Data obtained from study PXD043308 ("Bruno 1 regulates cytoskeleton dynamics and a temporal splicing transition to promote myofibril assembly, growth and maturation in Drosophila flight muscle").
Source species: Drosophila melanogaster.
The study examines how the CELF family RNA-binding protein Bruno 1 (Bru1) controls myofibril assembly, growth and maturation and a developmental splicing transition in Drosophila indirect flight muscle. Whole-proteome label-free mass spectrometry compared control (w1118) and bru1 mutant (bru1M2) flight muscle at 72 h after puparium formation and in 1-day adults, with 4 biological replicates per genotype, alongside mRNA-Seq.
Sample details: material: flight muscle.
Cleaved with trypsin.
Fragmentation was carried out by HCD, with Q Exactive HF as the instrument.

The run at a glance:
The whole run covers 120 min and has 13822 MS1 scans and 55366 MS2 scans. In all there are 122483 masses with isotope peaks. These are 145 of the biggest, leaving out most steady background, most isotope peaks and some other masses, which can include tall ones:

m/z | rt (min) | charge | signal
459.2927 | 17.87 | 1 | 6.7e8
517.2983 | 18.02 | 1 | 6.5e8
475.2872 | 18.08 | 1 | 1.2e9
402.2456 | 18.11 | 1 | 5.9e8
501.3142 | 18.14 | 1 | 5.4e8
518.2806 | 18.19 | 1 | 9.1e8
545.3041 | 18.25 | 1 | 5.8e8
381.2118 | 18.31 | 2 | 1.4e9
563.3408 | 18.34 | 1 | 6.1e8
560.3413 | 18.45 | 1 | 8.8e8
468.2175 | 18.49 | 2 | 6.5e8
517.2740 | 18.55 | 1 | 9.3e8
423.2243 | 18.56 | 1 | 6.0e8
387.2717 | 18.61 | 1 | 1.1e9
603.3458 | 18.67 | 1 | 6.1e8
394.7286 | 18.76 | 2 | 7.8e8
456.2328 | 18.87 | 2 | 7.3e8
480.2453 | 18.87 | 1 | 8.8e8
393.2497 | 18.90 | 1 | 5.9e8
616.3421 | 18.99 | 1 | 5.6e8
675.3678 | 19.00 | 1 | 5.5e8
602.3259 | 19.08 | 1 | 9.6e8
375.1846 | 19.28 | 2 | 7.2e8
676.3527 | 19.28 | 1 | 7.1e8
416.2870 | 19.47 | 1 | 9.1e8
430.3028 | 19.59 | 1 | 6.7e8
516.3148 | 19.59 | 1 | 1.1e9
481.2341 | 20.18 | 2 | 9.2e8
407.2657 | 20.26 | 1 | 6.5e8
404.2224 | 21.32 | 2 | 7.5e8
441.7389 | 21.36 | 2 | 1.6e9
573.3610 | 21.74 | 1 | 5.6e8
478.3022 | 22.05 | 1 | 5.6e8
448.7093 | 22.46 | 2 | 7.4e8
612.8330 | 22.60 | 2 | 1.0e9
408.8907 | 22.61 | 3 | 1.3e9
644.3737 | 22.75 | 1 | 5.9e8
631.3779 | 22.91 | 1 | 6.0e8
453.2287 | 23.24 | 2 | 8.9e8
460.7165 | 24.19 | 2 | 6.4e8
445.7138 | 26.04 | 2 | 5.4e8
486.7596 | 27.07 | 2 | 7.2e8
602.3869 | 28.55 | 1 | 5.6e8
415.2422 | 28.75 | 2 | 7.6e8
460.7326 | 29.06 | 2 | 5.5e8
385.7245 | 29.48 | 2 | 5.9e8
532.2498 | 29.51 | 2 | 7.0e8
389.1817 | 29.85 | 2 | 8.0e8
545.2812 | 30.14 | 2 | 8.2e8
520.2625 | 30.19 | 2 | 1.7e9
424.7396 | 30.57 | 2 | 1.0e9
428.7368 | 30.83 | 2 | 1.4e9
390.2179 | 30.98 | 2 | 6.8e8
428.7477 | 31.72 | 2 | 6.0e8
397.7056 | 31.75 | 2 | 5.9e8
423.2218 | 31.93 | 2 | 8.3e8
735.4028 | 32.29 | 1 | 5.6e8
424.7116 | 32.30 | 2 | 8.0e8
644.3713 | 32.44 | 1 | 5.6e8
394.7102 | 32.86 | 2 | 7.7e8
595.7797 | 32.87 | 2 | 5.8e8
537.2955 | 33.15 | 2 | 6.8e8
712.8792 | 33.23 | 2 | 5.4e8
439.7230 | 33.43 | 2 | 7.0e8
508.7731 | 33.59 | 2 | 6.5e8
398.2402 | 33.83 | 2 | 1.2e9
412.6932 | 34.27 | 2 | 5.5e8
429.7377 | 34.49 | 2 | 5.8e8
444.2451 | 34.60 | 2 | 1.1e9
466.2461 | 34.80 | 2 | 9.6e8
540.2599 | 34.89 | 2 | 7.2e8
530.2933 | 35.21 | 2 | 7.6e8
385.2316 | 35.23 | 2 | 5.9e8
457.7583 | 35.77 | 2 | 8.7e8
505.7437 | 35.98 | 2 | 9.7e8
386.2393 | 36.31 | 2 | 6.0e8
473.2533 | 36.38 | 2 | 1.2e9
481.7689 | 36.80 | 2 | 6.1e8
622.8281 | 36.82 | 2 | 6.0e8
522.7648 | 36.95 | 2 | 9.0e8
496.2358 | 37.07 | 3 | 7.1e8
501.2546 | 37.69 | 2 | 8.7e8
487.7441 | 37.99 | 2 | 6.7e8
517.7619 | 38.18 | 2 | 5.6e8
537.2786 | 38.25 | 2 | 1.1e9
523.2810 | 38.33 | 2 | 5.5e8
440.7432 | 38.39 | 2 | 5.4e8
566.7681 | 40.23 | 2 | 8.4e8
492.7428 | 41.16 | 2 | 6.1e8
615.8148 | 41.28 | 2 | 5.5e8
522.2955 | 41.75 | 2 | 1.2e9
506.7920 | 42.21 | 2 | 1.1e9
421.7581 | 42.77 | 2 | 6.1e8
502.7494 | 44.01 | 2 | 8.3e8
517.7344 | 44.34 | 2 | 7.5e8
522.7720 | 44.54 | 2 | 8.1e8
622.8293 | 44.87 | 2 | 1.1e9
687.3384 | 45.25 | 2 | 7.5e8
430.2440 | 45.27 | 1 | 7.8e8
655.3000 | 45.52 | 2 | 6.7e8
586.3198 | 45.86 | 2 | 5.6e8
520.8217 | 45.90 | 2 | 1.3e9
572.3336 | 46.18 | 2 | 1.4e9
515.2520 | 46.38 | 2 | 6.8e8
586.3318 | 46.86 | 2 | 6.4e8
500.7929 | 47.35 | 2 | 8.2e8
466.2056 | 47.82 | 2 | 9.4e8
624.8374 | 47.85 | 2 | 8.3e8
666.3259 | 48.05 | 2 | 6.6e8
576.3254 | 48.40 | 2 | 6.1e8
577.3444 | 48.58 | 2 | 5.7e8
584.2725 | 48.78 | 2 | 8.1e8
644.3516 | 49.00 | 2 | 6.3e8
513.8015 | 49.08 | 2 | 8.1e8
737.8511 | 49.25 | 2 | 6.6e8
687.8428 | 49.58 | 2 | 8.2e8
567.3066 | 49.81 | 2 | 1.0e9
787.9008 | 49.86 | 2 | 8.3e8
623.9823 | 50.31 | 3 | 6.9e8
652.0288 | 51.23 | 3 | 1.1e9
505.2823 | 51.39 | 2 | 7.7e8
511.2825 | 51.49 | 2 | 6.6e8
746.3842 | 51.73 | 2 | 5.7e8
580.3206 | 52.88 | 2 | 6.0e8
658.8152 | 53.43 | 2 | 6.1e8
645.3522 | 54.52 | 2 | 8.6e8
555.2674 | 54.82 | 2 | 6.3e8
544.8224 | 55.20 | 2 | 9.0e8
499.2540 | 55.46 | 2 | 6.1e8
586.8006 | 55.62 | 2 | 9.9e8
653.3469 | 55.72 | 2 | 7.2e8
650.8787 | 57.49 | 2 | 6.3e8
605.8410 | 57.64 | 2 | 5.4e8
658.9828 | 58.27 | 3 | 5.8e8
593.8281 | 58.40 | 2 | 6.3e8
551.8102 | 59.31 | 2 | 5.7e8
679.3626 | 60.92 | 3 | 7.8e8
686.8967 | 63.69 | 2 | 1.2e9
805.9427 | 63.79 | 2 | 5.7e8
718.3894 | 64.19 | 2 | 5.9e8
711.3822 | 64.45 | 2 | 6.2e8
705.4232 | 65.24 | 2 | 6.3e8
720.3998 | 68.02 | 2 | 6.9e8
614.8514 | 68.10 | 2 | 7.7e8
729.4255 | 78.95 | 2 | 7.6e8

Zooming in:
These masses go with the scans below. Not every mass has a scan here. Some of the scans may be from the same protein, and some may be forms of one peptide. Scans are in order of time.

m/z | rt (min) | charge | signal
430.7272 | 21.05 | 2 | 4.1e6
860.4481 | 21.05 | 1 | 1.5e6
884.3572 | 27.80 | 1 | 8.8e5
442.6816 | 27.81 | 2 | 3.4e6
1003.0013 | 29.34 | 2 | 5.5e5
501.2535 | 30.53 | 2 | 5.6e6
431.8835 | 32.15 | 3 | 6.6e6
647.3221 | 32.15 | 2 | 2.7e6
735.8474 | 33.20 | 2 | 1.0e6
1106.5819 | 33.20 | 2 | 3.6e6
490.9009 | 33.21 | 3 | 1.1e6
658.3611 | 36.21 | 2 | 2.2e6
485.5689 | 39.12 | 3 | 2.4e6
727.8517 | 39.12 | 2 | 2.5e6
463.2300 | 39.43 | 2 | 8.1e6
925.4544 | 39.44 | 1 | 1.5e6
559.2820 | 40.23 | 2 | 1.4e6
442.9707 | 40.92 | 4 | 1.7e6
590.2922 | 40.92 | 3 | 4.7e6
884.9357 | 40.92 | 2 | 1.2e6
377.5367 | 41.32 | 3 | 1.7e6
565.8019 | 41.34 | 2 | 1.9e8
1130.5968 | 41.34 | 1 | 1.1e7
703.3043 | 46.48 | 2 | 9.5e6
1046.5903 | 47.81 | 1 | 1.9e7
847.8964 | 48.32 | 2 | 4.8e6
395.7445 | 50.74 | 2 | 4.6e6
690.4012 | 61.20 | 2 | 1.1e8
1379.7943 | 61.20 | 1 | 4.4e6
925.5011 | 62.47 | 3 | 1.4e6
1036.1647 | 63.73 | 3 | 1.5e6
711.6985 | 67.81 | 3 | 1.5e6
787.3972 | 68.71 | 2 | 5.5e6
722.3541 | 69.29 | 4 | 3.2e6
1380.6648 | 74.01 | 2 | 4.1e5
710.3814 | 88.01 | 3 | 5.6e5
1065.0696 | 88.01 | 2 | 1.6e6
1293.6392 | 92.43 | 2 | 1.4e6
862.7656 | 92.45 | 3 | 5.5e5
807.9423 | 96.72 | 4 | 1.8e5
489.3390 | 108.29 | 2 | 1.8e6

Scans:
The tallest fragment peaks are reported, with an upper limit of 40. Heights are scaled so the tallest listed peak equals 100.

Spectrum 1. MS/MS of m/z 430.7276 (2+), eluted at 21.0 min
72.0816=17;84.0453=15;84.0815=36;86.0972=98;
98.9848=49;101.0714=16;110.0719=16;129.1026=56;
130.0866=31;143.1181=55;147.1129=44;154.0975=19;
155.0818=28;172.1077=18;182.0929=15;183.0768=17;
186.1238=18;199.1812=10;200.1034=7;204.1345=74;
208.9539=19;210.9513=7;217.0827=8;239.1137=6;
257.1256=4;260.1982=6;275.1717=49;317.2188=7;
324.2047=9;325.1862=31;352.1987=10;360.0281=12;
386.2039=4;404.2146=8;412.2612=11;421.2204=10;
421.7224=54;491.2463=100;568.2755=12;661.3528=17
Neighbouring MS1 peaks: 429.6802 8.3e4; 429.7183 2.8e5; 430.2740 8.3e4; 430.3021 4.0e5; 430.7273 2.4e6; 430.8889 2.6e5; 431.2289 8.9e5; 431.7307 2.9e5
Ion assignments: y1 +K at 147.1129; y2 +G at 204.1345; y3 +A at 275.1717; y4 +E at 404.2146; y5 +S at 491.2463; y7 +GI at 661.3528; b2 +QA at 200.1034; b3 +G at 257.1256; y1-H2O at 129.1026; y1-NH3 at 130.0866; y2-H2O at 186.1238; y4-H2O at 386.2039; b2-H2O at 182.0929; b2-NH3 at 183.0768; b3-H2O at 239.1137; b4-H2O at 352.1987; b6-H2O at 568.2755; a1 at 101.0714; a2 at 172.1077; p-H2O 2+ at 421.7224; SE internal at 217.0827; imm. E-H2O at 84.0453; imm. K-NH3 at 84.0815; imm. L/I at 86.0972
Matches:
  QAGISEAGK, probability 99%
From: Large ribosomal subunit protein bL28m (mRpL28, Q9VMX0)

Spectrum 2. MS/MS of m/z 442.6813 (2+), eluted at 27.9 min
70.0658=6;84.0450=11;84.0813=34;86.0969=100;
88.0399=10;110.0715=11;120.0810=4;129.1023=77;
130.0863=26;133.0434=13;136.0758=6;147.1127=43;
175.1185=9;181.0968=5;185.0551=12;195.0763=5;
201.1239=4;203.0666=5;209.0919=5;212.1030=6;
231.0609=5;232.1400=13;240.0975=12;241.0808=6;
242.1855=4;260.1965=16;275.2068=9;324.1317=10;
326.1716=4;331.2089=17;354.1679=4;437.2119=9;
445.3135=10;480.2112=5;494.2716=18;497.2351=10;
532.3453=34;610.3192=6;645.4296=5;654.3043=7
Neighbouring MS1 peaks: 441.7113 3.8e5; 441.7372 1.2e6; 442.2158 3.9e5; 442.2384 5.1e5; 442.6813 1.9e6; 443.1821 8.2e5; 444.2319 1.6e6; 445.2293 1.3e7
Ion assignments: y1 +R at 175.1185; y2 +G at 232.1400; y3 +V at 331.2089; y4 +Y at 494.2716; y5 +C(+57.02) at 654.3043; b2 +DD at 231.0609; a1 at 88.0399; a2 at 203.0666; imm. C(cam) at 133.0434; imm. Y at 136.0758
Matches:
  DDC(+57.02)YVGR, probability 99%
From: Large ribosomal subunit protein uL1m (mRpL1, Q9VHT5)

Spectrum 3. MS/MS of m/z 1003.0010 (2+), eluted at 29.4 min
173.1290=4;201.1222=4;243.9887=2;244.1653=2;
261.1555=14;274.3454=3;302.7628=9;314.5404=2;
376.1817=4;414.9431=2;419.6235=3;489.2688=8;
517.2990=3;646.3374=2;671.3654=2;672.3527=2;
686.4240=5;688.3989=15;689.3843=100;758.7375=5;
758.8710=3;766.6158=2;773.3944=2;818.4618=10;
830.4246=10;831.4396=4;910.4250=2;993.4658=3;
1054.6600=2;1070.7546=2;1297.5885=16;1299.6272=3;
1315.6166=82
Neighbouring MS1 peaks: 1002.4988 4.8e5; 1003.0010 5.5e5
Ion assignments: -
Matches: no confident match

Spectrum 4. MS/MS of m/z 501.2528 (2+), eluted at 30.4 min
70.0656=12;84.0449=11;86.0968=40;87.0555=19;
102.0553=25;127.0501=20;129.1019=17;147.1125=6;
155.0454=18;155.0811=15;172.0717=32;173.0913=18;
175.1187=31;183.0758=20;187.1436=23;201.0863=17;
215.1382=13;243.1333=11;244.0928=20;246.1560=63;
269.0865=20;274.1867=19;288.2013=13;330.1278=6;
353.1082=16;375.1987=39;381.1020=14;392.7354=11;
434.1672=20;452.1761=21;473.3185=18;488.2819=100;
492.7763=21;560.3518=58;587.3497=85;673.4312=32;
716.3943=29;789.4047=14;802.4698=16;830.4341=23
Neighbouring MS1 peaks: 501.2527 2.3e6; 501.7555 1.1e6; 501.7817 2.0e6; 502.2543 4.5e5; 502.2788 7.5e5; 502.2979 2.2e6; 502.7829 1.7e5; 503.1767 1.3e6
Ion assignments: y1 +R at 175.1187; y2 +A at 246.1560; y3 +E at 375.1987; y4 +L at 488.2819; y5 +V at 587.3497; y6 +E at 716.3943; y7 +N at 830.4341; b2 +GN at 172.0717; b2-NH3 at 155.0454; b3-NH3 at 269.0865; EA-CO internal at 173.0913; EA-H2O internal at 183.0758; EA internal at 201.0863; LE-CO internal at 215.1382; LE internal at 243.1333; NE internal at 244.0928; imm. E-H2O at 84.0449; imm. L/I at 86.0968; imm. N at 87.0555; imm. E at 102.0553
Matches:
  GNNEVLEAR, probability 99%
From: Large ribosomal subunit protein uL1m (mRpL1, Q9VHT5)

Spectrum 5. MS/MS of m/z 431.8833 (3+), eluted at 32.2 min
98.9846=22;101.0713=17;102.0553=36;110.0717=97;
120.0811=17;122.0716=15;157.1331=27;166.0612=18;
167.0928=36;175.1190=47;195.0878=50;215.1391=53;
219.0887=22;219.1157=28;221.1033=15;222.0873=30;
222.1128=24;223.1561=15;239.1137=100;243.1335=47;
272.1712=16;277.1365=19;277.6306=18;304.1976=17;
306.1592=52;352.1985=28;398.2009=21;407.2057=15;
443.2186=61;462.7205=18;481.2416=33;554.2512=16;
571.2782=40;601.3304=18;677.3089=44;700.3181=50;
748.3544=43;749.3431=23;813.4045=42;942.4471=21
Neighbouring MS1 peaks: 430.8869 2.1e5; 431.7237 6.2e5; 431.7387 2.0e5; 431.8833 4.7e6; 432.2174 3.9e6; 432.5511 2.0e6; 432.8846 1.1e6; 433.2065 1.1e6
Ion assignments: y1 +R at 175.1190; y2 +M at 306.1592; y3 +H at 443.2186; y3 2+ at 222.1128; y4 +Q at 571.2782; y5 +E at 700.3181; y6 +I at 813.4045; y6 2+ at 407.2057; y7 +E at 942.4471; b2 +TH at 239.1137; b3 +I at 352.1985; b4 +E at 481.2416; y4-NH3 at 554.2512; y4-NH3 2+ at 277.6306; y6-H2O 2+ at 398.2009; y7-H2O 2+ at 462.7205; b2-H2O at 221.1033; IE-CO internal at 215.1391; IE internal at 243.1335; imm. Q at 101.0713; imm. E at 102.0553; imm. H at 110.0717
Matches:
  THIEIEQHMR, probability 99%
From: Acylglycerol kinase, mitochondrial (Mulk, Q9VL10)

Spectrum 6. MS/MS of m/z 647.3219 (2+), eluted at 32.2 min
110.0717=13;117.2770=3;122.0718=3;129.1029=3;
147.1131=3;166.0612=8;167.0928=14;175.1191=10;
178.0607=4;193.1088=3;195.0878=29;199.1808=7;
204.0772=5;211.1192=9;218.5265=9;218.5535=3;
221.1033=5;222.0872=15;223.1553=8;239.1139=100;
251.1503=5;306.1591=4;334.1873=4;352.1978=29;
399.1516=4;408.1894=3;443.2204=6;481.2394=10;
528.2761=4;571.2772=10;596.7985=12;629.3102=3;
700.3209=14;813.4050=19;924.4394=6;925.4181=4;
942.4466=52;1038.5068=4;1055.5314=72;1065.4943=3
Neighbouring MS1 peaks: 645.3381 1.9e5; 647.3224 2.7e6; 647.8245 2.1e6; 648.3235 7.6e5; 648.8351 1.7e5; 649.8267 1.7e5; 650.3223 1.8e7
Same neutral mass as scan 5, at another charge and at about the same time. The peaks in common include that scan's b4, y1, y2, y3, y4, y5, y6 and y7.
Ion assignments: y1 +R at 175.1191; y2 +M at 306.1591; y3 +H at 443.2204; y4 +Q at 571.2772; y5 +E at 700.3209; y6 +I at 813.4050; y7 +E at 942.4466; y8 +I at 1055.5314; y9 2+ +H at 596.7985; b2 +TH at 239.1139; b3 +I at 352.1978; b4 +E at 481.2394; y7-H2O at 924.4394; y7-NH3 at 925.4181; y8-NH3 at 1038.5068; b2-H2O at 221.1033; b3-H2O at 334.1873; a2 at 211.1192; HI-CO internal at 223.1553; HI internal at 251.1503; imm. H at 110.0717
Matches:
  THIEIEQHMR, probability 99%
From: Acylglycerol kinase, mitochondrial (Mulk, Q9VL10)

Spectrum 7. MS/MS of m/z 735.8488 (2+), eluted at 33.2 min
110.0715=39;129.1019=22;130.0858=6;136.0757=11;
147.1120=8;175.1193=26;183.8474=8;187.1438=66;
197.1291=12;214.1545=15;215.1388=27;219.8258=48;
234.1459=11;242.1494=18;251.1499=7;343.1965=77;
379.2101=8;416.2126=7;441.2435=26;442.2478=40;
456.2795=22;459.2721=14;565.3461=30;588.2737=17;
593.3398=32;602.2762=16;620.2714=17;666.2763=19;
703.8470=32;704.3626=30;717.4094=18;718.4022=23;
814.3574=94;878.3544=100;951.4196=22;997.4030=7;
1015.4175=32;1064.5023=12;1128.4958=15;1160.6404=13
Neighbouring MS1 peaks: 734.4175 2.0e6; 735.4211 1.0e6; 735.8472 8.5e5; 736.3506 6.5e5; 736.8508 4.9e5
Ion assignments: y1 +K at 147.1120; y6 at 666.2763; y8 +PD at 878.3544; y9 +H at 1015.4175; y10 +L at 1128.4958; b2 +TI at 215.1388; b3 +Q at 343.1965; b4 +L at 456.2795; b5 +H at 593.3398; y1-H2O at 129.1019; y1-NH3 at 130.0858; y4-CH4SO at 416.2126; y6-CH4SO at 602.2762; y8-CH4SO at 814.3574; y9-CH4SO at 951.4196; y9-H2O at 997.4030; y10-CH4SO at 1064.5023; y11-NH3 2+ at 620.2714; b2-H2O at 197.1291; a2 at 187.1438; a5 at 565.3461; p-CH4SO 2+ at 703.8470; IQ-CO internal at 214.1545; IQ internal at 242.1494; LH internal at 251.1499; QLH internal at 379.2101; imm. H at 110.0715
Matches:
  TIQLHPDGEM(+15.99)GEK, probability 99%
From: Acylglycerol kinase, mitochondrial (Mulk, Q9VL10)

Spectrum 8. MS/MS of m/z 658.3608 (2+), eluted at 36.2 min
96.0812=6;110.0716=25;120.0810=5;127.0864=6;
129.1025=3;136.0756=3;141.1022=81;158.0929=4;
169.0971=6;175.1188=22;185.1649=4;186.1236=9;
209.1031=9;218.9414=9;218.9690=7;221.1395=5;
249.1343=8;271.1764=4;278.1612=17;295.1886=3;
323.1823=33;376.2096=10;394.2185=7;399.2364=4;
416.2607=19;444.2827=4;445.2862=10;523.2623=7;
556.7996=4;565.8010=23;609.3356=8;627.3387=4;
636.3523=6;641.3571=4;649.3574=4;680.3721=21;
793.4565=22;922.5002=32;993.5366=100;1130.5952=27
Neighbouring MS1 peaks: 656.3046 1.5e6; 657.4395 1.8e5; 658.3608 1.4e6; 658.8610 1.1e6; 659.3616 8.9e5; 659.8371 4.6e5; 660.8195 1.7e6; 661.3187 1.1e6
Ion assignments: y1 +R at 175.1188; y5 at 609.3356; y6 +A at 680.3721; y7 +I at 793.4565; y8 +E at 922.5002; y9 +A at 993.5366; y10 +H at 1130.5952; y10 2+ at 565.8010; b2 +K(+57.02)H at 323.1823; b3 +A at 394.2185; b4 +E at 523.2623; b5 +I at 636.3523; y1-NH3 at 158.0929; y2-NH3 at 271.1764; y10-H2O 2+ at 556.7996; b3-H2O at 376.2096; a2 at 295.1886; p-H2O 2+ at 649.3574; HA internal at 209.1031; imm. H at 110.0716; imm. F at 120.0810
Matches:
  K(+57.02)HAEIASSFIR, probability 65%
  (+57.02)-KHAEIASSFIR, probability 20%
From: GEO11443p1 (UQCR-6.4, Q500Y7)

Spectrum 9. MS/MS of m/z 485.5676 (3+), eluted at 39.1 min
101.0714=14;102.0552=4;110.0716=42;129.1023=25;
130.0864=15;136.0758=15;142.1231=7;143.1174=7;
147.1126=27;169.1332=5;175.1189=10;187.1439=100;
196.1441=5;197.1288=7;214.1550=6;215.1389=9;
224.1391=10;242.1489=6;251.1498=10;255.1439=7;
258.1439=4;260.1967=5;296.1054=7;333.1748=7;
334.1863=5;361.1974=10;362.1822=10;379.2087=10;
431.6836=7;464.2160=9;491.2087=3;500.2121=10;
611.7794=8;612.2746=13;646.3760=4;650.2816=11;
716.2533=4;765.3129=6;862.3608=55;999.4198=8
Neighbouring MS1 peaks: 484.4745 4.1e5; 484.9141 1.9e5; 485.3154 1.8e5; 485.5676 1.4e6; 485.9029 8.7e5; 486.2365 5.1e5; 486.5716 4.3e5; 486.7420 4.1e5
Compared with scan 7, this peptide measures about 16.00 Da lighter. The peaks in common include that scan's b2 and y1. Moved by the same mass: scan 7's y6 to 650.2816, y8 to 862.3608, y9 to 999.4198.
Ion assignments: y1 +K at 147.1126; y3 +GE at 333.1748; y4 +M at 464.2160; y6 +GE at 650.2816; y7 +D at 765.3129; y8 +P at 862.3608; y8 2+ at 431.6836; y9 +H at 999.4198; y9 2+ at 500.2121; b2 +TI at 215.1389; y1-H2O at 129.1023; y1-NH3 at 130.0864; y2-H2O at 258.1439; y9-H2O 2+ at 491.2087; y11-H2O 2+ at 611.7794; y11-NH3 2+ at 612.2746; b2-H2O at 197.1288; a2 at 187.1439; IQ-CO internal at 214.1550; IQ internal at 242.1489; LH internal at 251.1498; QLH internal at 379.2087; imm. Q at 101.0714; imm. E at 102.0552; imm. H at 110.0716
Matches:
  TIQLHPDGEMGEK, probability 99%
From: Acylglycerol kinase, mitochondrial (Mulk, Q9VL10)

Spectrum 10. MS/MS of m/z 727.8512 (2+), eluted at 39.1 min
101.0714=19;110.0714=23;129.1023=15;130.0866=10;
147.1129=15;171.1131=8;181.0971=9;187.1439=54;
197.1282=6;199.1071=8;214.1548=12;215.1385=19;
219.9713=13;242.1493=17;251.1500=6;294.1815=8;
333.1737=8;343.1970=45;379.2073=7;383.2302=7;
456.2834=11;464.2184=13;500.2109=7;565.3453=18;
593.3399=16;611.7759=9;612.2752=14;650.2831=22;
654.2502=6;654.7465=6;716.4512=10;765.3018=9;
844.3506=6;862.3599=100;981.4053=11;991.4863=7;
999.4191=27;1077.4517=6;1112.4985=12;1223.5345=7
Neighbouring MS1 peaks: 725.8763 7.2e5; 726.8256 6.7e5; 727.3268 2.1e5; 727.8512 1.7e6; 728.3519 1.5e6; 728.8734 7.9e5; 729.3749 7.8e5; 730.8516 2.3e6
Same neutral mass as scan 9, in a different charge state and at about the same time. Shared peaks include scan 9's y1, y3, y4, y6, y7, y8, y9 and y9 2+.
Ion assignments: y1 +K at 147.1129; y3 +GE at 333.1737; y4 +M at 464.2184; y6 +GE at 650.2831; y7 +D at 765.3018; y8 +P at 862.3599; y9 +H at 999.4191; y9 2+ at 500.2109; y10 +L at 1112.4985; b2 +TI at 215.1385; b3 +Q at 343.1970; b4 +L at 456.2834; b5 +H at 593.3399; b9 at 991.4863; y1-H2O at 129.1023; y1-NH3 at 130.0866; y8-H2O at 844.3506; y9-H2O at 981.4053; y11-NH3 at 1223.5345; y11-H2O 2+ at 611.7759; y11-NH3 2+ at 612.2752; b2-H2O at 197.1282; a2 at 187.1439; a5 at 565.3453; IQ-CO internal at 214.1548; IQ internal at 242.1493; LH internal at 251.1500; QLH internal at 379.2073; imm. Q at 101.0714; imm. H at 110.0714
Matches:
  TIQLHPDGEMGEK, probability 99%
From: Acylglycerol kinase, mitochondrial (Mulk, Q9VL10)

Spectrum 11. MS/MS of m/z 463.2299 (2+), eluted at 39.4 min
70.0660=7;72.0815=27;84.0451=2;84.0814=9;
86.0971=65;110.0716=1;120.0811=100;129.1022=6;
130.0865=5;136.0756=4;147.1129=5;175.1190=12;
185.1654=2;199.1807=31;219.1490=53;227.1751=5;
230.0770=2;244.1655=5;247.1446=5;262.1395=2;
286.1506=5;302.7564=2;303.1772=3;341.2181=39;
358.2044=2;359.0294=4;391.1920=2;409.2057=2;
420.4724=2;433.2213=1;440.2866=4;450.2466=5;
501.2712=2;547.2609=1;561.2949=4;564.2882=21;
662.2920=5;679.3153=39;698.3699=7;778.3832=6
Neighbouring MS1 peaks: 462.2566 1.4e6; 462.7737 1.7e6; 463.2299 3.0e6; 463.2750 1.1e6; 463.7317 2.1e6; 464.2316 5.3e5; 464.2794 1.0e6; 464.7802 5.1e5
Ion assignments: y1 +R at 175.1190; y2 +Q at 303.1772; y3 +F at 450.2466; y4 +N at 564.2882; y5 +D at 679.3153; y6 +V at 778.3832; b2 +FV at 247.1446; y2-NH3 at 286.1506; y3-NH3 at 433.2213; y4-NH3 at 547.2609; y5-NH3 at 662.2920; a2 at 219.1490; DN internal at 230.0770; imm. V at 72.0815; imm. Q-NH3 at 84.0451; imm. F at 120.0811
Matches:
  FVDNFQR, probability 99%
From: Large ribosomal subunit protein uL1m (mRpL1, Q9VHT5)

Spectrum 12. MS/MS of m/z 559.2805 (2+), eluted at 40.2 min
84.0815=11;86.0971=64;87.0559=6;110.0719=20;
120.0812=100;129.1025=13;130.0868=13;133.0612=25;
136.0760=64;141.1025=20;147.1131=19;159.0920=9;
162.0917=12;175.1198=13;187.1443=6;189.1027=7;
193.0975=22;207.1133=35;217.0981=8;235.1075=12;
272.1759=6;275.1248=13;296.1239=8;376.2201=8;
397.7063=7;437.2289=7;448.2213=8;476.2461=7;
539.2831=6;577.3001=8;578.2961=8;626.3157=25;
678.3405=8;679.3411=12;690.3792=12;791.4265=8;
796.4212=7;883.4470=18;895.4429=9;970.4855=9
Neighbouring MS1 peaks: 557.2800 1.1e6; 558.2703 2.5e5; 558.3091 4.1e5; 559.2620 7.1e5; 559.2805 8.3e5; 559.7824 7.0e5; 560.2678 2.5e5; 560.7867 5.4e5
Ion assignments: y1 +K at 147.1131; y4 +SAA at 376.2201; y5 +Y at 539.2831; y6 +S at 626.3157; y8 +GI at 796.4212; y9 +S at 883.4470; y10 +S at 970.4855; b2 +FS at 235.1075; y1-H2O at 129.1025; y1-NH3 at 130.0868; b2-H2O at 217.0981; a2 at 207.1133; imm. K-NH3 at 84.0815; imm. L/I at 86.0971; imm. F at 120.0812; imm. Y at 136.0760
Matches:
  FSSGISYSAAK, probability 99%
From: Large ribosomal subunit protein uL1m (mRpL1, Q9VHT5)

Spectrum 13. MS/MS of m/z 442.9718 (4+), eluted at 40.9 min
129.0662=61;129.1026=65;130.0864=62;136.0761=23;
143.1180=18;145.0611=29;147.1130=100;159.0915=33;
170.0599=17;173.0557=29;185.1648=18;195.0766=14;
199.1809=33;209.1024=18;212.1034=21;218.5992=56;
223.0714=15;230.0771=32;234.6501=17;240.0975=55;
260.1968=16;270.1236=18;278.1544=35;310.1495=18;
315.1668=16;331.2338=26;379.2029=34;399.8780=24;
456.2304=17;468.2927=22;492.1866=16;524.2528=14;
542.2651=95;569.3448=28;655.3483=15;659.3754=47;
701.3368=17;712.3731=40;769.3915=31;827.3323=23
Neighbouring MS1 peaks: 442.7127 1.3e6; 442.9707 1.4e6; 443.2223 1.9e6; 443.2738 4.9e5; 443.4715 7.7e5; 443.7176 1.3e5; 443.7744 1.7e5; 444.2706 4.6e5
Ion assignments: y1 +K at 147.1130; y2 +I at 260.1968; y3 +A at 331.2338; y4 +H at 468.2927; y4 2+ at 234.6501; y5 +T at 569.3448; y10 3+ at 399.8780; y1-H2O at 129.1026; y1-NH3 at 130.0864; b2-H2O at 240.0975; THA internal at 310.1495; imm. W at 159.0915
Matches:
  EQQWERDEVTHAIK, probability 90%
From: Large ribosomal subunit protein bL28m (mRpL28, Q9VMX0)

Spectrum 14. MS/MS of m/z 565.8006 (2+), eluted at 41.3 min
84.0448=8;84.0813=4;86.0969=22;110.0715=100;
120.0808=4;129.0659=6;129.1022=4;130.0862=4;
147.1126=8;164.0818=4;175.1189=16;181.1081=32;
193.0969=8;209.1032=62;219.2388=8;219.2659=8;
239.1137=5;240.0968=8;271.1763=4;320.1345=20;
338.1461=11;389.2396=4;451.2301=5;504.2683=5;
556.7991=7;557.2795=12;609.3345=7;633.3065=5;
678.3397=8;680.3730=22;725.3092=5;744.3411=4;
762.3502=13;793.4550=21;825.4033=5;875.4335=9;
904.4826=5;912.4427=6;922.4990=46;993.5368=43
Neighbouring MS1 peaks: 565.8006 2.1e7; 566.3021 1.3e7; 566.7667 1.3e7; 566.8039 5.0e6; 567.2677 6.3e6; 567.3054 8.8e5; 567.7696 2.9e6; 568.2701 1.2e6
Ion assignments: y1 +R at 175.1189; y5 at 609.3345; y6 +A at 680.3730; y7 +I at 793.4550; y8 +E at 922.4990; y9 +A at 993.5368; b2 +HA at 209.1032; b3 +E at 338.1461; b4 +I at 451.2301; y2-NH3 at 271.1763; y8-H2O at 904.4826; b3-H2O at 320.1345; a2 at 181.1081; p-H2O 2+ at 556.7991; imm. E-H2O at 84.0448; imm. L/I at 86.0969; imm. H at 110.0715; imm. F at 120.0808
Matches:
  HAEIASSFIR, probability 99%
From: GEO11443p1 (UQCR-6.4, Q500Y7)

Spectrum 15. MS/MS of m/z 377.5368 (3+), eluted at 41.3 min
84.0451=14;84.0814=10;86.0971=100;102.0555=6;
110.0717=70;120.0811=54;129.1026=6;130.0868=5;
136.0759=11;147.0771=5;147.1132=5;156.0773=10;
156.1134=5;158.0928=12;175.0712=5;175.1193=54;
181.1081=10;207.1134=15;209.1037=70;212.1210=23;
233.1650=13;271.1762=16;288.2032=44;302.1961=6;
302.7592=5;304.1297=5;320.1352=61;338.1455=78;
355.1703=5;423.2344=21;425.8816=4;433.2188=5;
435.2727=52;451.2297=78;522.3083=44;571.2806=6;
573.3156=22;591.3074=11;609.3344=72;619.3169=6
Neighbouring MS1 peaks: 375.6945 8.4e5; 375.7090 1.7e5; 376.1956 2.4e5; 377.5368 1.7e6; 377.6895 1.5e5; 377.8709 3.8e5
The same neutral mass as scan 14, in a different charge state and at about the same time. The peaks in common include that scan's b2, b3, b4, y1 and y5.
Ion assignments: y1 +R at 175.1193; y2 +I at 288.2032; y3 +F at 435.2727; y4 +S at 522.3083; y5 +S at 609.3344; b2 +HA at 209.1037; b3 +E at 338.1455; b4 +I at 451.2297; y1-NH3 at 158.0928; y2-NH3 at 271.1762; b3-H2O at 320.1352; b4-H2O at 433.2188; a2 at 181.1081; a4 at 423.2344; SS-CO internal at 147.0771; SS internal at 175.0712; imm. E-H2O at 84.0451; imm. L/I at 86.0971; imm. E at 102.0555; imm. H at 110.0717; imm. F at 120.0811
Matches:
  HAEIASSFIR, probability 99%
From: GEO11443p1 (UQCR-6.4, Q500Y7)

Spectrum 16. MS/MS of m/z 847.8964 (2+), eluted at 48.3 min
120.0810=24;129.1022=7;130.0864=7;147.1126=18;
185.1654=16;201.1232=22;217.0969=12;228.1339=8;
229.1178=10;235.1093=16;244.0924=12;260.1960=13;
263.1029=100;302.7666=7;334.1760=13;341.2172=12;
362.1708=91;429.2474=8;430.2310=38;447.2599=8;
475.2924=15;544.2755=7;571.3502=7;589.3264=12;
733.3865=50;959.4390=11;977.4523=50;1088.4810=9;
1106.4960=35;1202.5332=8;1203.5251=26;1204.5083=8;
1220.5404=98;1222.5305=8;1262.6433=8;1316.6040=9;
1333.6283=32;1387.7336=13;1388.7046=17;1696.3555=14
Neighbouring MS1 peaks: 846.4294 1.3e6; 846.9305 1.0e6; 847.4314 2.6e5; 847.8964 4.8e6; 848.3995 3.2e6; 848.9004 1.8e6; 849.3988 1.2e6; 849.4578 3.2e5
Ion assignments: y1 +K at 147.1126; y2 +L at 260.1960; y4 +SQ at 475.2924; y5 +N at 589.3264; y7 +GS at 733.3865; y9 +ED at 977.4523; y10 +E at 1106.4960; y11 +N at 1220.5404; y12 +I at 1333.6283; b2 +FD at 263.1029; b3 +V at 362.1708; y1-H2O at 129.1022; y1-NH3 at 130.0864; y9-H2O at 959.4390; y10-H2O at 1088.4810; y11-H2O at 1202.5332; y12-NH3 at 1316.6040; a2 at 235.1093; a3 at 334.1760; IN internal at 228.1339; NE internal at 244.0924; imm. F at 120.0810
Matches:
  FDVINEEDGSNSQLK, probability 99%
From: Acylglycerol kinase, mitochondrial (Mulk, Q9VL10)

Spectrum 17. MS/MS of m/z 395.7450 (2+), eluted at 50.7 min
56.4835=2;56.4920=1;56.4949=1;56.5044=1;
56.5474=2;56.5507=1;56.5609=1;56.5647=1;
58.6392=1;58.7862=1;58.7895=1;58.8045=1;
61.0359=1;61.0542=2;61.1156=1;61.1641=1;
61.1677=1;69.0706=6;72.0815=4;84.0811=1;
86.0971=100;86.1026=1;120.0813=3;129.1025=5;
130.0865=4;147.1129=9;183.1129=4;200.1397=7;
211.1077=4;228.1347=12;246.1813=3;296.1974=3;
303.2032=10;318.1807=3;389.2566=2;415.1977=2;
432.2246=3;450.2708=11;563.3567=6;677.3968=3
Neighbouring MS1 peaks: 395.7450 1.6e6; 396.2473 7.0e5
Ion assignments: y1 +K at 147.1129; y2 +V at 246.1813; y3 +G at 303.2032; y4 +F at 450.2708; y5 +I at 563.3567; y6 +N at 677.3968; b2 +IN at 228.1347; y1-H2O at 129.1025; y1-NH3 at 130.0865; b2-NH3 at 211.1077; a2 at 200.1397; IFG internal at 318.1807; NIFG internal at 432.2246; imm. V at 72.0815; imm. K-NH3 at 84.0811; imm. L/I at 86.0971; imm. F at 120.0813
Matches:
  INIFGVK, probability 90%
  LNLFGVK, probability 10%
From: Acylglycerol kinase, mitochondrial (Mulk, Q9VL10)

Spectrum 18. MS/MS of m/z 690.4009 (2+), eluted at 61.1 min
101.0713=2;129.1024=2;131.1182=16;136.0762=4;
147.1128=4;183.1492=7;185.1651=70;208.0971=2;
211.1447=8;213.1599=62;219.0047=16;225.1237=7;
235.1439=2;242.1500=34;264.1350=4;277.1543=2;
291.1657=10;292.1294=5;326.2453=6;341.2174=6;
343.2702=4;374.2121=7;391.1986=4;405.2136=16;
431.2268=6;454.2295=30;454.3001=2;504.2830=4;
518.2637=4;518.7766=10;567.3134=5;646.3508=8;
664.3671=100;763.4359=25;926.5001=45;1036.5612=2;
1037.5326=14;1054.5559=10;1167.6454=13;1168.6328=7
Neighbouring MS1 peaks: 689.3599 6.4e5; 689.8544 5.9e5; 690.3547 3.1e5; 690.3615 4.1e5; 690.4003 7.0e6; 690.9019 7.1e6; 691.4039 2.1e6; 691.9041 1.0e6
Ion assignments: y1 +K at 147.1128; y3 +GS at 291.1657; y4 +Y at 454.2295; y5 +I at 567.3134; y6 +P at 664.3671; y7 +V at 763.4359; y8 +Y at 926.5001; y9 +Q at 1054.5559; y10 +L at 1167.6454; b2 +LV at 213.1599; b3 +L at 326.2453; b4 +Q at 454.3001; y1-H2O at 129.1024; y6-H2O at 646.3508; y9-NH3 at 1037.5326; y9-H2O 2+ at 518.7766; a2 at 185.1651; PI-CO internal at 183.1492; PI internal at 211.1447; LQ internal at 242.1500; QY-CO internal at 264.1350; IY internal at 277.1543; QY internal at 292.1294; VLQ internal at 341.2174; QYV internal at 391.1986; LQY internal at 405.2136; PIYG internal at 431.2268; VLQY internal at 504.2830; PIYGS internal at 518.2637; imm. Q at 101.0713; imm. Y at 136.0762
Matches:
  LVLQYVPIYGSK, probability 99%
From: GEO11443p1 (UQCR-6.4, Q500Y7)

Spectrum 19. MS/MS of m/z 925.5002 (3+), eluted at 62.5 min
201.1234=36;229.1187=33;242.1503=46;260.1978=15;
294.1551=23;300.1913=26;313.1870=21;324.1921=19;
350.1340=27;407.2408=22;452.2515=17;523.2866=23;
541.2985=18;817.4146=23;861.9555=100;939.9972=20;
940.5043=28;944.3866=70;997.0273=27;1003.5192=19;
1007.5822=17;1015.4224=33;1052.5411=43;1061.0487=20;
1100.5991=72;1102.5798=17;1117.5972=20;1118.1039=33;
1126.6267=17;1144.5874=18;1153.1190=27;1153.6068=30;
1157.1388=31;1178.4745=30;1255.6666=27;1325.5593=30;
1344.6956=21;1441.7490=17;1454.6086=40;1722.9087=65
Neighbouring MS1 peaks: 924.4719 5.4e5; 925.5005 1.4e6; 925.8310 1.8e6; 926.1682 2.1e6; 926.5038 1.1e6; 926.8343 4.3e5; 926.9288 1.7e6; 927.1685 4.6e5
Ion assignments: y2 +LK at 260.1978; y9 at 1126.6267; y10 +E at 1255.6666; y12 +AD at 1441.7490; y15 +PAL at 1722.9087; y15 2+ at 861.9555; y17 2+ +GV at 939.9972; y18 2+ +N at 997.0273; y19 2+ +Q at 1061.0487; y20 2+ +L at 1117.5972; y21 2+ +A at 1153.1190; b2 +EV at 229.1187; b5 +LQA at 541.2985; y19-NH3 2+ at 1052.5411; y21-NH3 2+ at 1144.5874; b3-H2O at 324.1921; b4-H2O at 452.2515; b5-H2O at 523.2866; a2 at 201.1234; LQ internal at 242.1503; LQA internal at 313.1870; y17 2+ isotope at 940.5043; y20 2+ isotope at 1118.1039
Matches:
  EVLQALQNGVPALADEPERQQEVLK, probability 90%
From: Large ribosomal subunit protein bL28m (mRpL28, Q9VMX0)

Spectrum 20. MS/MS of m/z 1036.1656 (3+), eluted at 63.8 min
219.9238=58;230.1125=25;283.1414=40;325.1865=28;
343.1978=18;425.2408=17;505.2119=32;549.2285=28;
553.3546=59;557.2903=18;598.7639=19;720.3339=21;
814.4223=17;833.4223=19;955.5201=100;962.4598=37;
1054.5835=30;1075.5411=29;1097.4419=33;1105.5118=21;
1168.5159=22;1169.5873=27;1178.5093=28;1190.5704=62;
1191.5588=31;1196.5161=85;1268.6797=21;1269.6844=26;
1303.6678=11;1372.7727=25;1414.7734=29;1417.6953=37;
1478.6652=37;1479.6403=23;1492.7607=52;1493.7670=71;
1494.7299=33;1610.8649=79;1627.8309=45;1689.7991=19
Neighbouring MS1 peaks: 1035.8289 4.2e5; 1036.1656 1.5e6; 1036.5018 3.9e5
Ion assignments: y6 at 720.3339; y7 +L at 833.4223; y8 +E at 962.4598; y9 +I at 1075.5411; y10 +D at 1190.5704; y11 +L at 1303.6678; y12 +N at 1417.6953; y14 +PL at 1627.8309; y14 2+ at 814.4223; b4 at 505.2119; b9 at 1097.4419; b9 2+ at 549.2285; b10 +V at 1196.5161; b10 2+ at 598.7639; b13 +PNA at 1478.6652; b10-H2O at 1178.5093; a10 at 1168.5159; PNA internal at 283.1414; PLN internal at 325.1865
Matches:
  ETHHPSMYNVPNAPLNLDIELNMQAEK isolated at M+1, probability 85%
From: Large ribosomal subunit protein uL1m (mRpL1, Q9VHT5)

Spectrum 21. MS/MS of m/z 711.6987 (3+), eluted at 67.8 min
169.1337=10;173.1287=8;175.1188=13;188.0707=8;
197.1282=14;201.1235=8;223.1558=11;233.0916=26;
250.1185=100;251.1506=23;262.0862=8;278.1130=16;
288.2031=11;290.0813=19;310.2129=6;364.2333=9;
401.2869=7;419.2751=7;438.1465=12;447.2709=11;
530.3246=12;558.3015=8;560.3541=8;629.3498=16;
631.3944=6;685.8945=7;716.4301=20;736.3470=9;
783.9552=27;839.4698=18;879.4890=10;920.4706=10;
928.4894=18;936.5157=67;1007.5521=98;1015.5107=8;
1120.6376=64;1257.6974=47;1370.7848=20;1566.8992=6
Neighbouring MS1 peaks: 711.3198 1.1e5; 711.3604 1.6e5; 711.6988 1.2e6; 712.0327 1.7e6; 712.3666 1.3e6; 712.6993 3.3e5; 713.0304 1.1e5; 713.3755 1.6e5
Ion assignments: y1 +R at 175.1188; y2 +L at 288.2031; y3 +I at 401.2869; y4 +E at 530.3246; y6 +SV at 716.4301; y7 +Y at 879.4890; y8 +G at 936.5157; y9 +A at 1007.5521; y10 +L at 1120.6376; y11 +H at 1257.6974; y11 2+ at 629.3498; y12 +L at 1370.7848; y12 2+ at 685.8945; y14 +PV at 1566.8992; y14 2+ at 783.9552; y16 2+ +C(+57.02)E at 928.4894; b2 +NY at 278.1130; b3 +C(+57.02) at 438.1465; y15-H2O 2+ at 839.4698; a2 at 250.1185; PV-CO internal at 169.1337; PV internal at 197.1282; LH-CO internal at 223.1558; LH internal at 251.1506; C(+57.02)E-CO internal at 262.0862; C(+57.02)E internal at 290.0813; PVL internal at 310.2129; LHL internal at 364.2333; PVLH internal at 447.2709; PVLHL internal at 560.3541; PVLHLA internal at 631.3944
Matches:
  NYC(+57.02)EPVLHLAGYSVEILR, probability 99%
From: Acylglycerol kinase, mitochondrial (Mulk, Q9VL10)

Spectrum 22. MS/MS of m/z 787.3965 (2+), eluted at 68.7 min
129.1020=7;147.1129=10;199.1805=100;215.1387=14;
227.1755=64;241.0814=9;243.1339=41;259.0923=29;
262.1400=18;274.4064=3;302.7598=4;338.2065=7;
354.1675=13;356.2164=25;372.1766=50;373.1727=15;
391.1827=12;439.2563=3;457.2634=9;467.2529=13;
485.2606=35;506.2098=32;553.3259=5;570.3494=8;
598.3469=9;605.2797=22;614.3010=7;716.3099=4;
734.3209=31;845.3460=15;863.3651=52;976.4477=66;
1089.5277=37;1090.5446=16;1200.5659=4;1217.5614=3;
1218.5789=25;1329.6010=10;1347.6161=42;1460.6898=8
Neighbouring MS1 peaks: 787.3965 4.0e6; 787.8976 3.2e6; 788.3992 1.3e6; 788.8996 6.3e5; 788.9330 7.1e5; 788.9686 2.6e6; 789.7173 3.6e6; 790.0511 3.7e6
Ion assignments: y1 +K at 147.1129; y2 +D at 262.1400; y3 +E at 391.1827; y4 +D at 506.2098; y5 +V at 605.2797; y6 +E at 734.3209; y7 +E at 863.3651; y8 +I at 976.4477; y9 +L at 1089.5277; y10 +E at 1218.5789; y11 +E at 1347.6161; y12 +L at 1460.6898; b2 +IL at 227.1755; b3 +E at 356.2164; b4 +E at 485.2606; b5 +L at 598.3469; y1-H2O at 129.1020; y3-H2O at 373.1727; y6-H2O at 716.3099; y7-H2O at 845.3460; y10-H2O at 1200.5659; y11-H2O at 1329.6010; b3-H2O at 338.2065; b4-H2O at 467.2529; a2 at 199.1805; a4 at 457.2634; a5 at 570.3494; LE-CO internal at 215.1387; EE-H2O internal at 241.0814; LE internal at 243.1339; EE internal at 259.0923; LEE-H2O internal at 354.1675; LEE internal at 372.1766
Matches:
  ILEELIEEVDEDK, probability 99%
From: Troponin C, isoform 3 (TpnC73F, P47949)

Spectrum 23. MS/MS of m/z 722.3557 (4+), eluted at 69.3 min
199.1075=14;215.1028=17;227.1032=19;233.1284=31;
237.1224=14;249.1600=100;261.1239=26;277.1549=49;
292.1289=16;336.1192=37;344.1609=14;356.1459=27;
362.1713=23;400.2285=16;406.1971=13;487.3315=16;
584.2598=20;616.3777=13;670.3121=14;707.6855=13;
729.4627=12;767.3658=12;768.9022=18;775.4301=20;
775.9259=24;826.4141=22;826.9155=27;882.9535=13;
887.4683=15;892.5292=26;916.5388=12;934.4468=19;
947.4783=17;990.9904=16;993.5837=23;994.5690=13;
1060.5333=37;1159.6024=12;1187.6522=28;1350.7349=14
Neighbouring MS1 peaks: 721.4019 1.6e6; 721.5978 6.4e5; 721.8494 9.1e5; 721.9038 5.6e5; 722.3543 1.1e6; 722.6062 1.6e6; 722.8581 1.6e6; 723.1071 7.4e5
Ion assignments: y4 at 487.3315; y5 +E at 616.3777; y6 +L at 729.4627; y7 +Y at 892.5292; y8 +T at 993.5837; y10 +GH at 1187.6522; y11 +Y at 1350.7349; y12 2+ +W at 768.9022; y13 2+ +D at 826.4141; y14 2+ +I at 882.9535; y15 2+ +E at 947.4783; y17 2+ +PE at 1060.5333; b2 +YL at 277.1549; b3 +E at 406.1971; b6 +PYT at 767.3658; a2 at 249.1600; TP internal at 199.1075; EP internal at 227.1032; PY-CO internal at 233.1284; PY internal at 261.1239; PYT-H2O internal at 344.1609; PEE internal at 356.1459; PYT internal at 362.1713; PEEID internal at 584.2598; y13 2+ isotope at 826.9155
Matches:
  YLEPYTPEEIDWYGHTYLEAIRK, probability 99%
From: Large ribosomal subunit protein bL28m (mRpL28, Q9VMX0)

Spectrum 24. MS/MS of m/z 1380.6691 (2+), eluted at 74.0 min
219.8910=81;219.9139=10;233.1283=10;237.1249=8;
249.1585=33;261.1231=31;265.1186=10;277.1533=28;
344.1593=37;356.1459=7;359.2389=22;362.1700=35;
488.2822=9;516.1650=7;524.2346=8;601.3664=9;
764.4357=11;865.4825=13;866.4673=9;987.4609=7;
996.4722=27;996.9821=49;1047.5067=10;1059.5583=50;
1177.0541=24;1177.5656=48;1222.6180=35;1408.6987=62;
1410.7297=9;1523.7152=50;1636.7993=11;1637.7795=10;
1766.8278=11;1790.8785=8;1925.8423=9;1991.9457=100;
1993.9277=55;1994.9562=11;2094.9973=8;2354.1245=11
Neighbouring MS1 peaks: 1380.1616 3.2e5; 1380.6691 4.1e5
Ion assignments: y3 +AIR at 359.2389; y4 +E at 488.2822; y5 +L at 601.3664; y6 +Y at 764.4357; y7 +T at 865.4825; y9 +GH at 1059.5583; y10 +Y at 1222.6180; y11 +W at 1408.6987; y12 +D at 1523.7152; y13 +I at 1636.7993; y16 +PEE at 1991.9457; y16 2+ at 996.4722; y19 2+ +PYT at 1177.0541; b2 +YL at 277.1533; y16-H2O 2+ at 987.4609; a2 at 249.1585; PY-CO internal at 233.1283; YT-CO internal at 237.1249; PY internal at 261.1231; YT internal at 265.1186; PYT-H2O internal at 344.1593; PEE internal at 356.1459; PYT internal at 362.1700; y16 2+ isotope at 996.9821; y19 2+ isotope at 1177.5656
Matches:
  YLEPYTPEEIDWYGHTYLEAIR isolated at M+2, probability 99%
From: Large ribosomal subunit protein bL28m (mRpL28, Q9VMX0)

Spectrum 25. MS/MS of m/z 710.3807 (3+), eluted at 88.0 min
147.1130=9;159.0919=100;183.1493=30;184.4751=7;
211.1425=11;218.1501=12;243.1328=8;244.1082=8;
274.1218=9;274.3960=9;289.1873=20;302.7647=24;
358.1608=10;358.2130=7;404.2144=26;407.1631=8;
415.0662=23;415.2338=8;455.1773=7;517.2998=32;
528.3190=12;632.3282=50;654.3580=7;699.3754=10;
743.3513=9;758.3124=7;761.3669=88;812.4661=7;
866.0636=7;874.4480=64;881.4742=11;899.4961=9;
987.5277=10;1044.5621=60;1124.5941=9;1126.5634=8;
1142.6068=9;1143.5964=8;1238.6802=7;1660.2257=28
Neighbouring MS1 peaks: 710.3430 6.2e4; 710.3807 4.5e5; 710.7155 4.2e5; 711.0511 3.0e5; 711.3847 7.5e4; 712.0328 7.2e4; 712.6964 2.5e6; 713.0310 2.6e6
Ion assignments: y1 +K at 147.1130; y2 +A at 218.1501; y3 +A at 289.1873; y4 +D at 404.2144; y5 +I at 517.2998; y6 +D at 632.3282; y7 +E at 761.3669; y8 +L at 874.4480; y9 +L at 987.5277; y10 +G at 1044.5621; b2 +PI at 211.1425; b3 +F at 358.2130; b4 +G at 415.2338; b5 +L at 528.3190; b7 +NG at 699.3754; b8 +L at 812.4661; b9 +S at 899.4961; b11 +WG at 1142.6068; y7-H2O at 743.3513; b11-H2O at 1124.5941; a2 at 183.1493; LE internal at 243.1328; WG internal at 244.1082; LED internal at 358.1608; imm. W at 159.0919
Matches:
  PIFGLNGLSWGLLEDIDAAK, probability 99%
From: Acylglycerol kinase, mitochondrial (Mulk, Q9VL10)

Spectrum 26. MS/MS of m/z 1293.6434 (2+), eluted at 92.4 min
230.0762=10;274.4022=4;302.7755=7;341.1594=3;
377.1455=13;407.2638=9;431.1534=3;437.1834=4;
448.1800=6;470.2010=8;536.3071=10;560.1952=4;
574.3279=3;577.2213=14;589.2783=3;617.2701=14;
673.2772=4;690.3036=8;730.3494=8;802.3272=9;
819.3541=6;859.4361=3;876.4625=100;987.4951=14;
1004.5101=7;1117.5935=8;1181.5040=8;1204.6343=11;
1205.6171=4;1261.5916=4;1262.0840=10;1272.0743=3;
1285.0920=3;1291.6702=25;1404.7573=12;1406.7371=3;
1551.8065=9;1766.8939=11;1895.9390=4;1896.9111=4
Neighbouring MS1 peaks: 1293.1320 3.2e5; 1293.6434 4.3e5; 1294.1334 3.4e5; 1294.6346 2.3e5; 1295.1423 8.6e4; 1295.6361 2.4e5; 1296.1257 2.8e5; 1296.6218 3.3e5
Ion assignments: y3 +FIK at 407.2638; y4 +E at 536.3071; y7 +PGW at 876.4625; y8 +Q at 1004.5101; y9 +L at 1117.5935; y10 +S at 1204.6343; y11 +S at 1291.6702; y12 +I at 1404.7573; y13 +F at 1551.8065; y15 +SQ at 1766.8939; y16 +E at 1895.9390; b2 +DN at 230.0762; b3 +F at 377.1455; b4 +A at 448.1800; b5 +E at 577.2213; b6 +L at 690.3036; b7 +E at 819.3541; b10 +SQF at 1181.5040; y7-NH3 at 859.4361; y8-NH3 at 987.4951; b4-NH3 at 431.1534; b5-NH3 at 560.1952; b6-NH3 at 673.2772; b7-NH3 at 802.3272; PGW internal at 341.1594; PGWE internal at 470.2010; PGWEF internal at 617.2701; PGWEFI internal at 730.3494
Matches:
  DNFAELESQFISSLQPGWEFIK isolated at M+1, probability 99%
From: Acylglycerol kinase, mitochondrial (Mulk, Q9VL10)

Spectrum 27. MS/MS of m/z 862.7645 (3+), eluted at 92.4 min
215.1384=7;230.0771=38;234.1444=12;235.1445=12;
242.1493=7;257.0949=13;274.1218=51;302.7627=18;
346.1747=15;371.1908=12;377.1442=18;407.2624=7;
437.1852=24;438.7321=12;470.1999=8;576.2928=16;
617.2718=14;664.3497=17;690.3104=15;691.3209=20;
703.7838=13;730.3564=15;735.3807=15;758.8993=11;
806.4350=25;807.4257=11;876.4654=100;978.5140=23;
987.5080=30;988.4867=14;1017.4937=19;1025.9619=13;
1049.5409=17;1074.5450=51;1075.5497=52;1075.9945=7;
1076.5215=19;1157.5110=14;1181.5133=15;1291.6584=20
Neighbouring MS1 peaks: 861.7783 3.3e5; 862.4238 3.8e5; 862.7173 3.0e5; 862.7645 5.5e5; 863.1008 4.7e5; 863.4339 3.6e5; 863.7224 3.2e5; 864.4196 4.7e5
Ion assignments: y3 +FIK at 407.2624; y7 at 876.4654; y7 2+ at 438.7321; y11 at 1291.6584; b2 +DN at 230.0771; b3 +F at 377.1442; b6 +AEL at 690.3104; b10 at 1181.5133; y8-NH3 at 987.5080; PGWE internal at 470.1999; PGWEF internal at 617.2718; PGWEFI internal at 730.3564
Matches:
  DNFAELESQFISSLQPGWEFIK isolated at M+1, probability 90%
From: Acylglycerol kinase, mitochondrial (Mulk, Q9VL10)

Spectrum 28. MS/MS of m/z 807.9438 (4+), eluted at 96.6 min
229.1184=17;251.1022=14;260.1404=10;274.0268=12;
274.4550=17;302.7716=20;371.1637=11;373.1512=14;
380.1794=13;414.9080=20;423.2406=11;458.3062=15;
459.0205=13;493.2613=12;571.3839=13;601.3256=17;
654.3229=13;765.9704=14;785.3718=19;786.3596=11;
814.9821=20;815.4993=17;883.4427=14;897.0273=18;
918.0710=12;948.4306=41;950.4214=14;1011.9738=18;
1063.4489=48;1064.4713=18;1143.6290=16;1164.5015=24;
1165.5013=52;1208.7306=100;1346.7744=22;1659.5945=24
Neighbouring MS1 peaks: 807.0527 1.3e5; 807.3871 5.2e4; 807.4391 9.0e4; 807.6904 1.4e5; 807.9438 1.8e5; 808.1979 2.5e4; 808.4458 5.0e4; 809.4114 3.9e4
Ion assignments: y4 at 458.3062; y5 +L at 571.3839; y11 at 1208.7306; y15 2+ at 814.9821; b2 +DI at 229.1184
Matches:
  DITSGELLLSDYQYVIAHPNILAELVALR isolated at M+2, probability 60%
From: Large ribosomal subunit protein uL1m (mRpL1, Q9VHT5), if the peptide is right

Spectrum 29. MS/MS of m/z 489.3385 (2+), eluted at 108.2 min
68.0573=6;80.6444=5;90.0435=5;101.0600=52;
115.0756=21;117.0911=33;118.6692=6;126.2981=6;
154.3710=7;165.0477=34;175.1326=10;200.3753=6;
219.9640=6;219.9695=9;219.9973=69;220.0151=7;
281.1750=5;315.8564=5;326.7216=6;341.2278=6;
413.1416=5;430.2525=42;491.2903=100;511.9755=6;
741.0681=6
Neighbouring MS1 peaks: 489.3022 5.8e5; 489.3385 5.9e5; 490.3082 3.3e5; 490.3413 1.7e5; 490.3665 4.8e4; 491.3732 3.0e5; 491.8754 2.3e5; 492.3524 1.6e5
Ion assignments: -
Matches: no reliable match

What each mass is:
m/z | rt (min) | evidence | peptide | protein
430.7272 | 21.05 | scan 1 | QAGISEAGK | mRpL28
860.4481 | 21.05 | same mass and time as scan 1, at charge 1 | QAGISEAGK | mRpL28
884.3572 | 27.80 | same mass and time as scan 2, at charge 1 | DDC(+57.02)YVGR | mRpL1
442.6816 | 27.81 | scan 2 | DDC(+57.02)YVGR | mRpL1
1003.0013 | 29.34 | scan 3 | unlabelled | -
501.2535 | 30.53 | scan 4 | GNNEVLEAR | mRpL1
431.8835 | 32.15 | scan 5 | THIEIEQHMR | Mulk
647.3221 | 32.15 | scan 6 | THIEIEQHMR | Mulk
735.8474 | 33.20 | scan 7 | TIQLHPDGEM(+15.99)GEK | Mulk
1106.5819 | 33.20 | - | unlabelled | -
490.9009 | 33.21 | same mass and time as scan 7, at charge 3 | TIQLHPDGEM(+15.99)GEK | Mulk
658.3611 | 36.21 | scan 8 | K(+57.02)HAEIASSFIR (site uncertain) | UQCR-6.4
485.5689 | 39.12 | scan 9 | TIQLHPDGEMGEK | Mulk
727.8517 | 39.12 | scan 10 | TIQLHPDGEMGEK | Mulk
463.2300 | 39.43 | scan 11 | FVDNFQR | mRpL1
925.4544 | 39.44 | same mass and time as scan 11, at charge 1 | FVDNFQR | mRpL1
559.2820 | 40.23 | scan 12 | FSSGISYSAAK | mRpL1
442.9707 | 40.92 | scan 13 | EQQWERDEVTHAIK | mRpL28
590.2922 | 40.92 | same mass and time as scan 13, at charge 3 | EQQWERDEVTHAIK | mRpL28
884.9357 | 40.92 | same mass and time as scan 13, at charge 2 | EQQWERDEVTHAIK | mRpL28
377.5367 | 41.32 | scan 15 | HAEIASSFIR | UQCR-6.4
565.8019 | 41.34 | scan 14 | HAEIASSFIR | UQCR-6.4
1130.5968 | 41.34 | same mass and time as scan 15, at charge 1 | HAEIASSFIR | UQCR-6.4
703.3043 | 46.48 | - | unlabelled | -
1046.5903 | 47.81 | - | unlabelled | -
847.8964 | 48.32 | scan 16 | FDVINEEDGSNSQLK | Mulk
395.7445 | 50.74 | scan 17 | INIFGVK | Mulk
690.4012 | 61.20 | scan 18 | LVLQYVPIYGSK | UQCR-6.4
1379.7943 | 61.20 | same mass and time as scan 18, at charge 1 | LVLQYVPIYGSK | UQCR-6.4
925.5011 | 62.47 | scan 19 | EVLQALQNGVPALADEPERQQEVLK | mRpL28
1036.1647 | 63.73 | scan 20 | ETHHPSMYNVPNAPLNLDIELNMQAEK isolated at M+1 | mRpL1
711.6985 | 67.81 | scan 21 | NYC(+57.02)EPVLHLAGYSVEILR | Mulk
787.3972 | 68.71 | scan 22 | ILEELIEEVDEDK | TpnC73F
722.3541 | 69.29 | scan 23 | YLEPYTPEEIDWYGHTYLEAIRK | mRpL28
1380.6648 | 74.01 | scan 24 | YLEPYTPEEIDWYGHTYLEAIR isolated at M+2 | mRpL28
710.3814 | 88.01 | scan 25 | PIFGLNGLSWGLLEDIDAAK | Mulk
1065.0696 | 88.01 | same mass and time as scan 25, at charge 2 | PIFGLNGLSWGLLEDIDAAK | Mulk
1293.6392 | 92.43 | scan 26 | DNFAELESQFISSLQPGWEFIK isolated at M+1 | Mulk
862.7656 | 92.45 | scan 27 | DNFAELESQFISSLQPGWEFIK isolated at M+1 | Mulk
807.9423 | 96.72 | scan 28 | DITSGELLLSDYQYVIAHPNILAELVALR isolated at M+2 (uncertain) | mRpL1, if the peptide is right
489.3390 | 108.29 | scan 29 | unlabelled | -

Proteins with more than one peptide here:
- Scans 1, 13, 19, 23 and 24: 5 peptides of Large ribosomal subunit protein bL28m (mRpL28, Q9VMX0). These scans cover residues 54-67, 169-193, 198-220 and 248-256 of its 302 residues.
- Scans 2, 4, 11, 12 and 20: 5 peptides of Large ribosomal subunit protein uL1m (mRpL1, Q9VHT5). These scans cover residues 84-90, 108-134, 138-144, 166-174 and 243-253 of its 354 residues. Scan 28 may belong here too.
- Scans 5, 6, 7, 9, 10, 16, 17, 21, 25, 26 and 27: 7 peptides of Acylglycerol kinase, mitochondrial (Mulk, Q9VL10). These scans cover residues 30-39, 76-93, 156-162, 190-224, 328-349 and 369-381 of its 408 residues.
- Scans 8, 14, 15 and 18: 3 peptides of GEO11443p1 (UQCR-6.4, Q500Y7). These scans cover residues 10-20 and 41-52 of its 57 residues.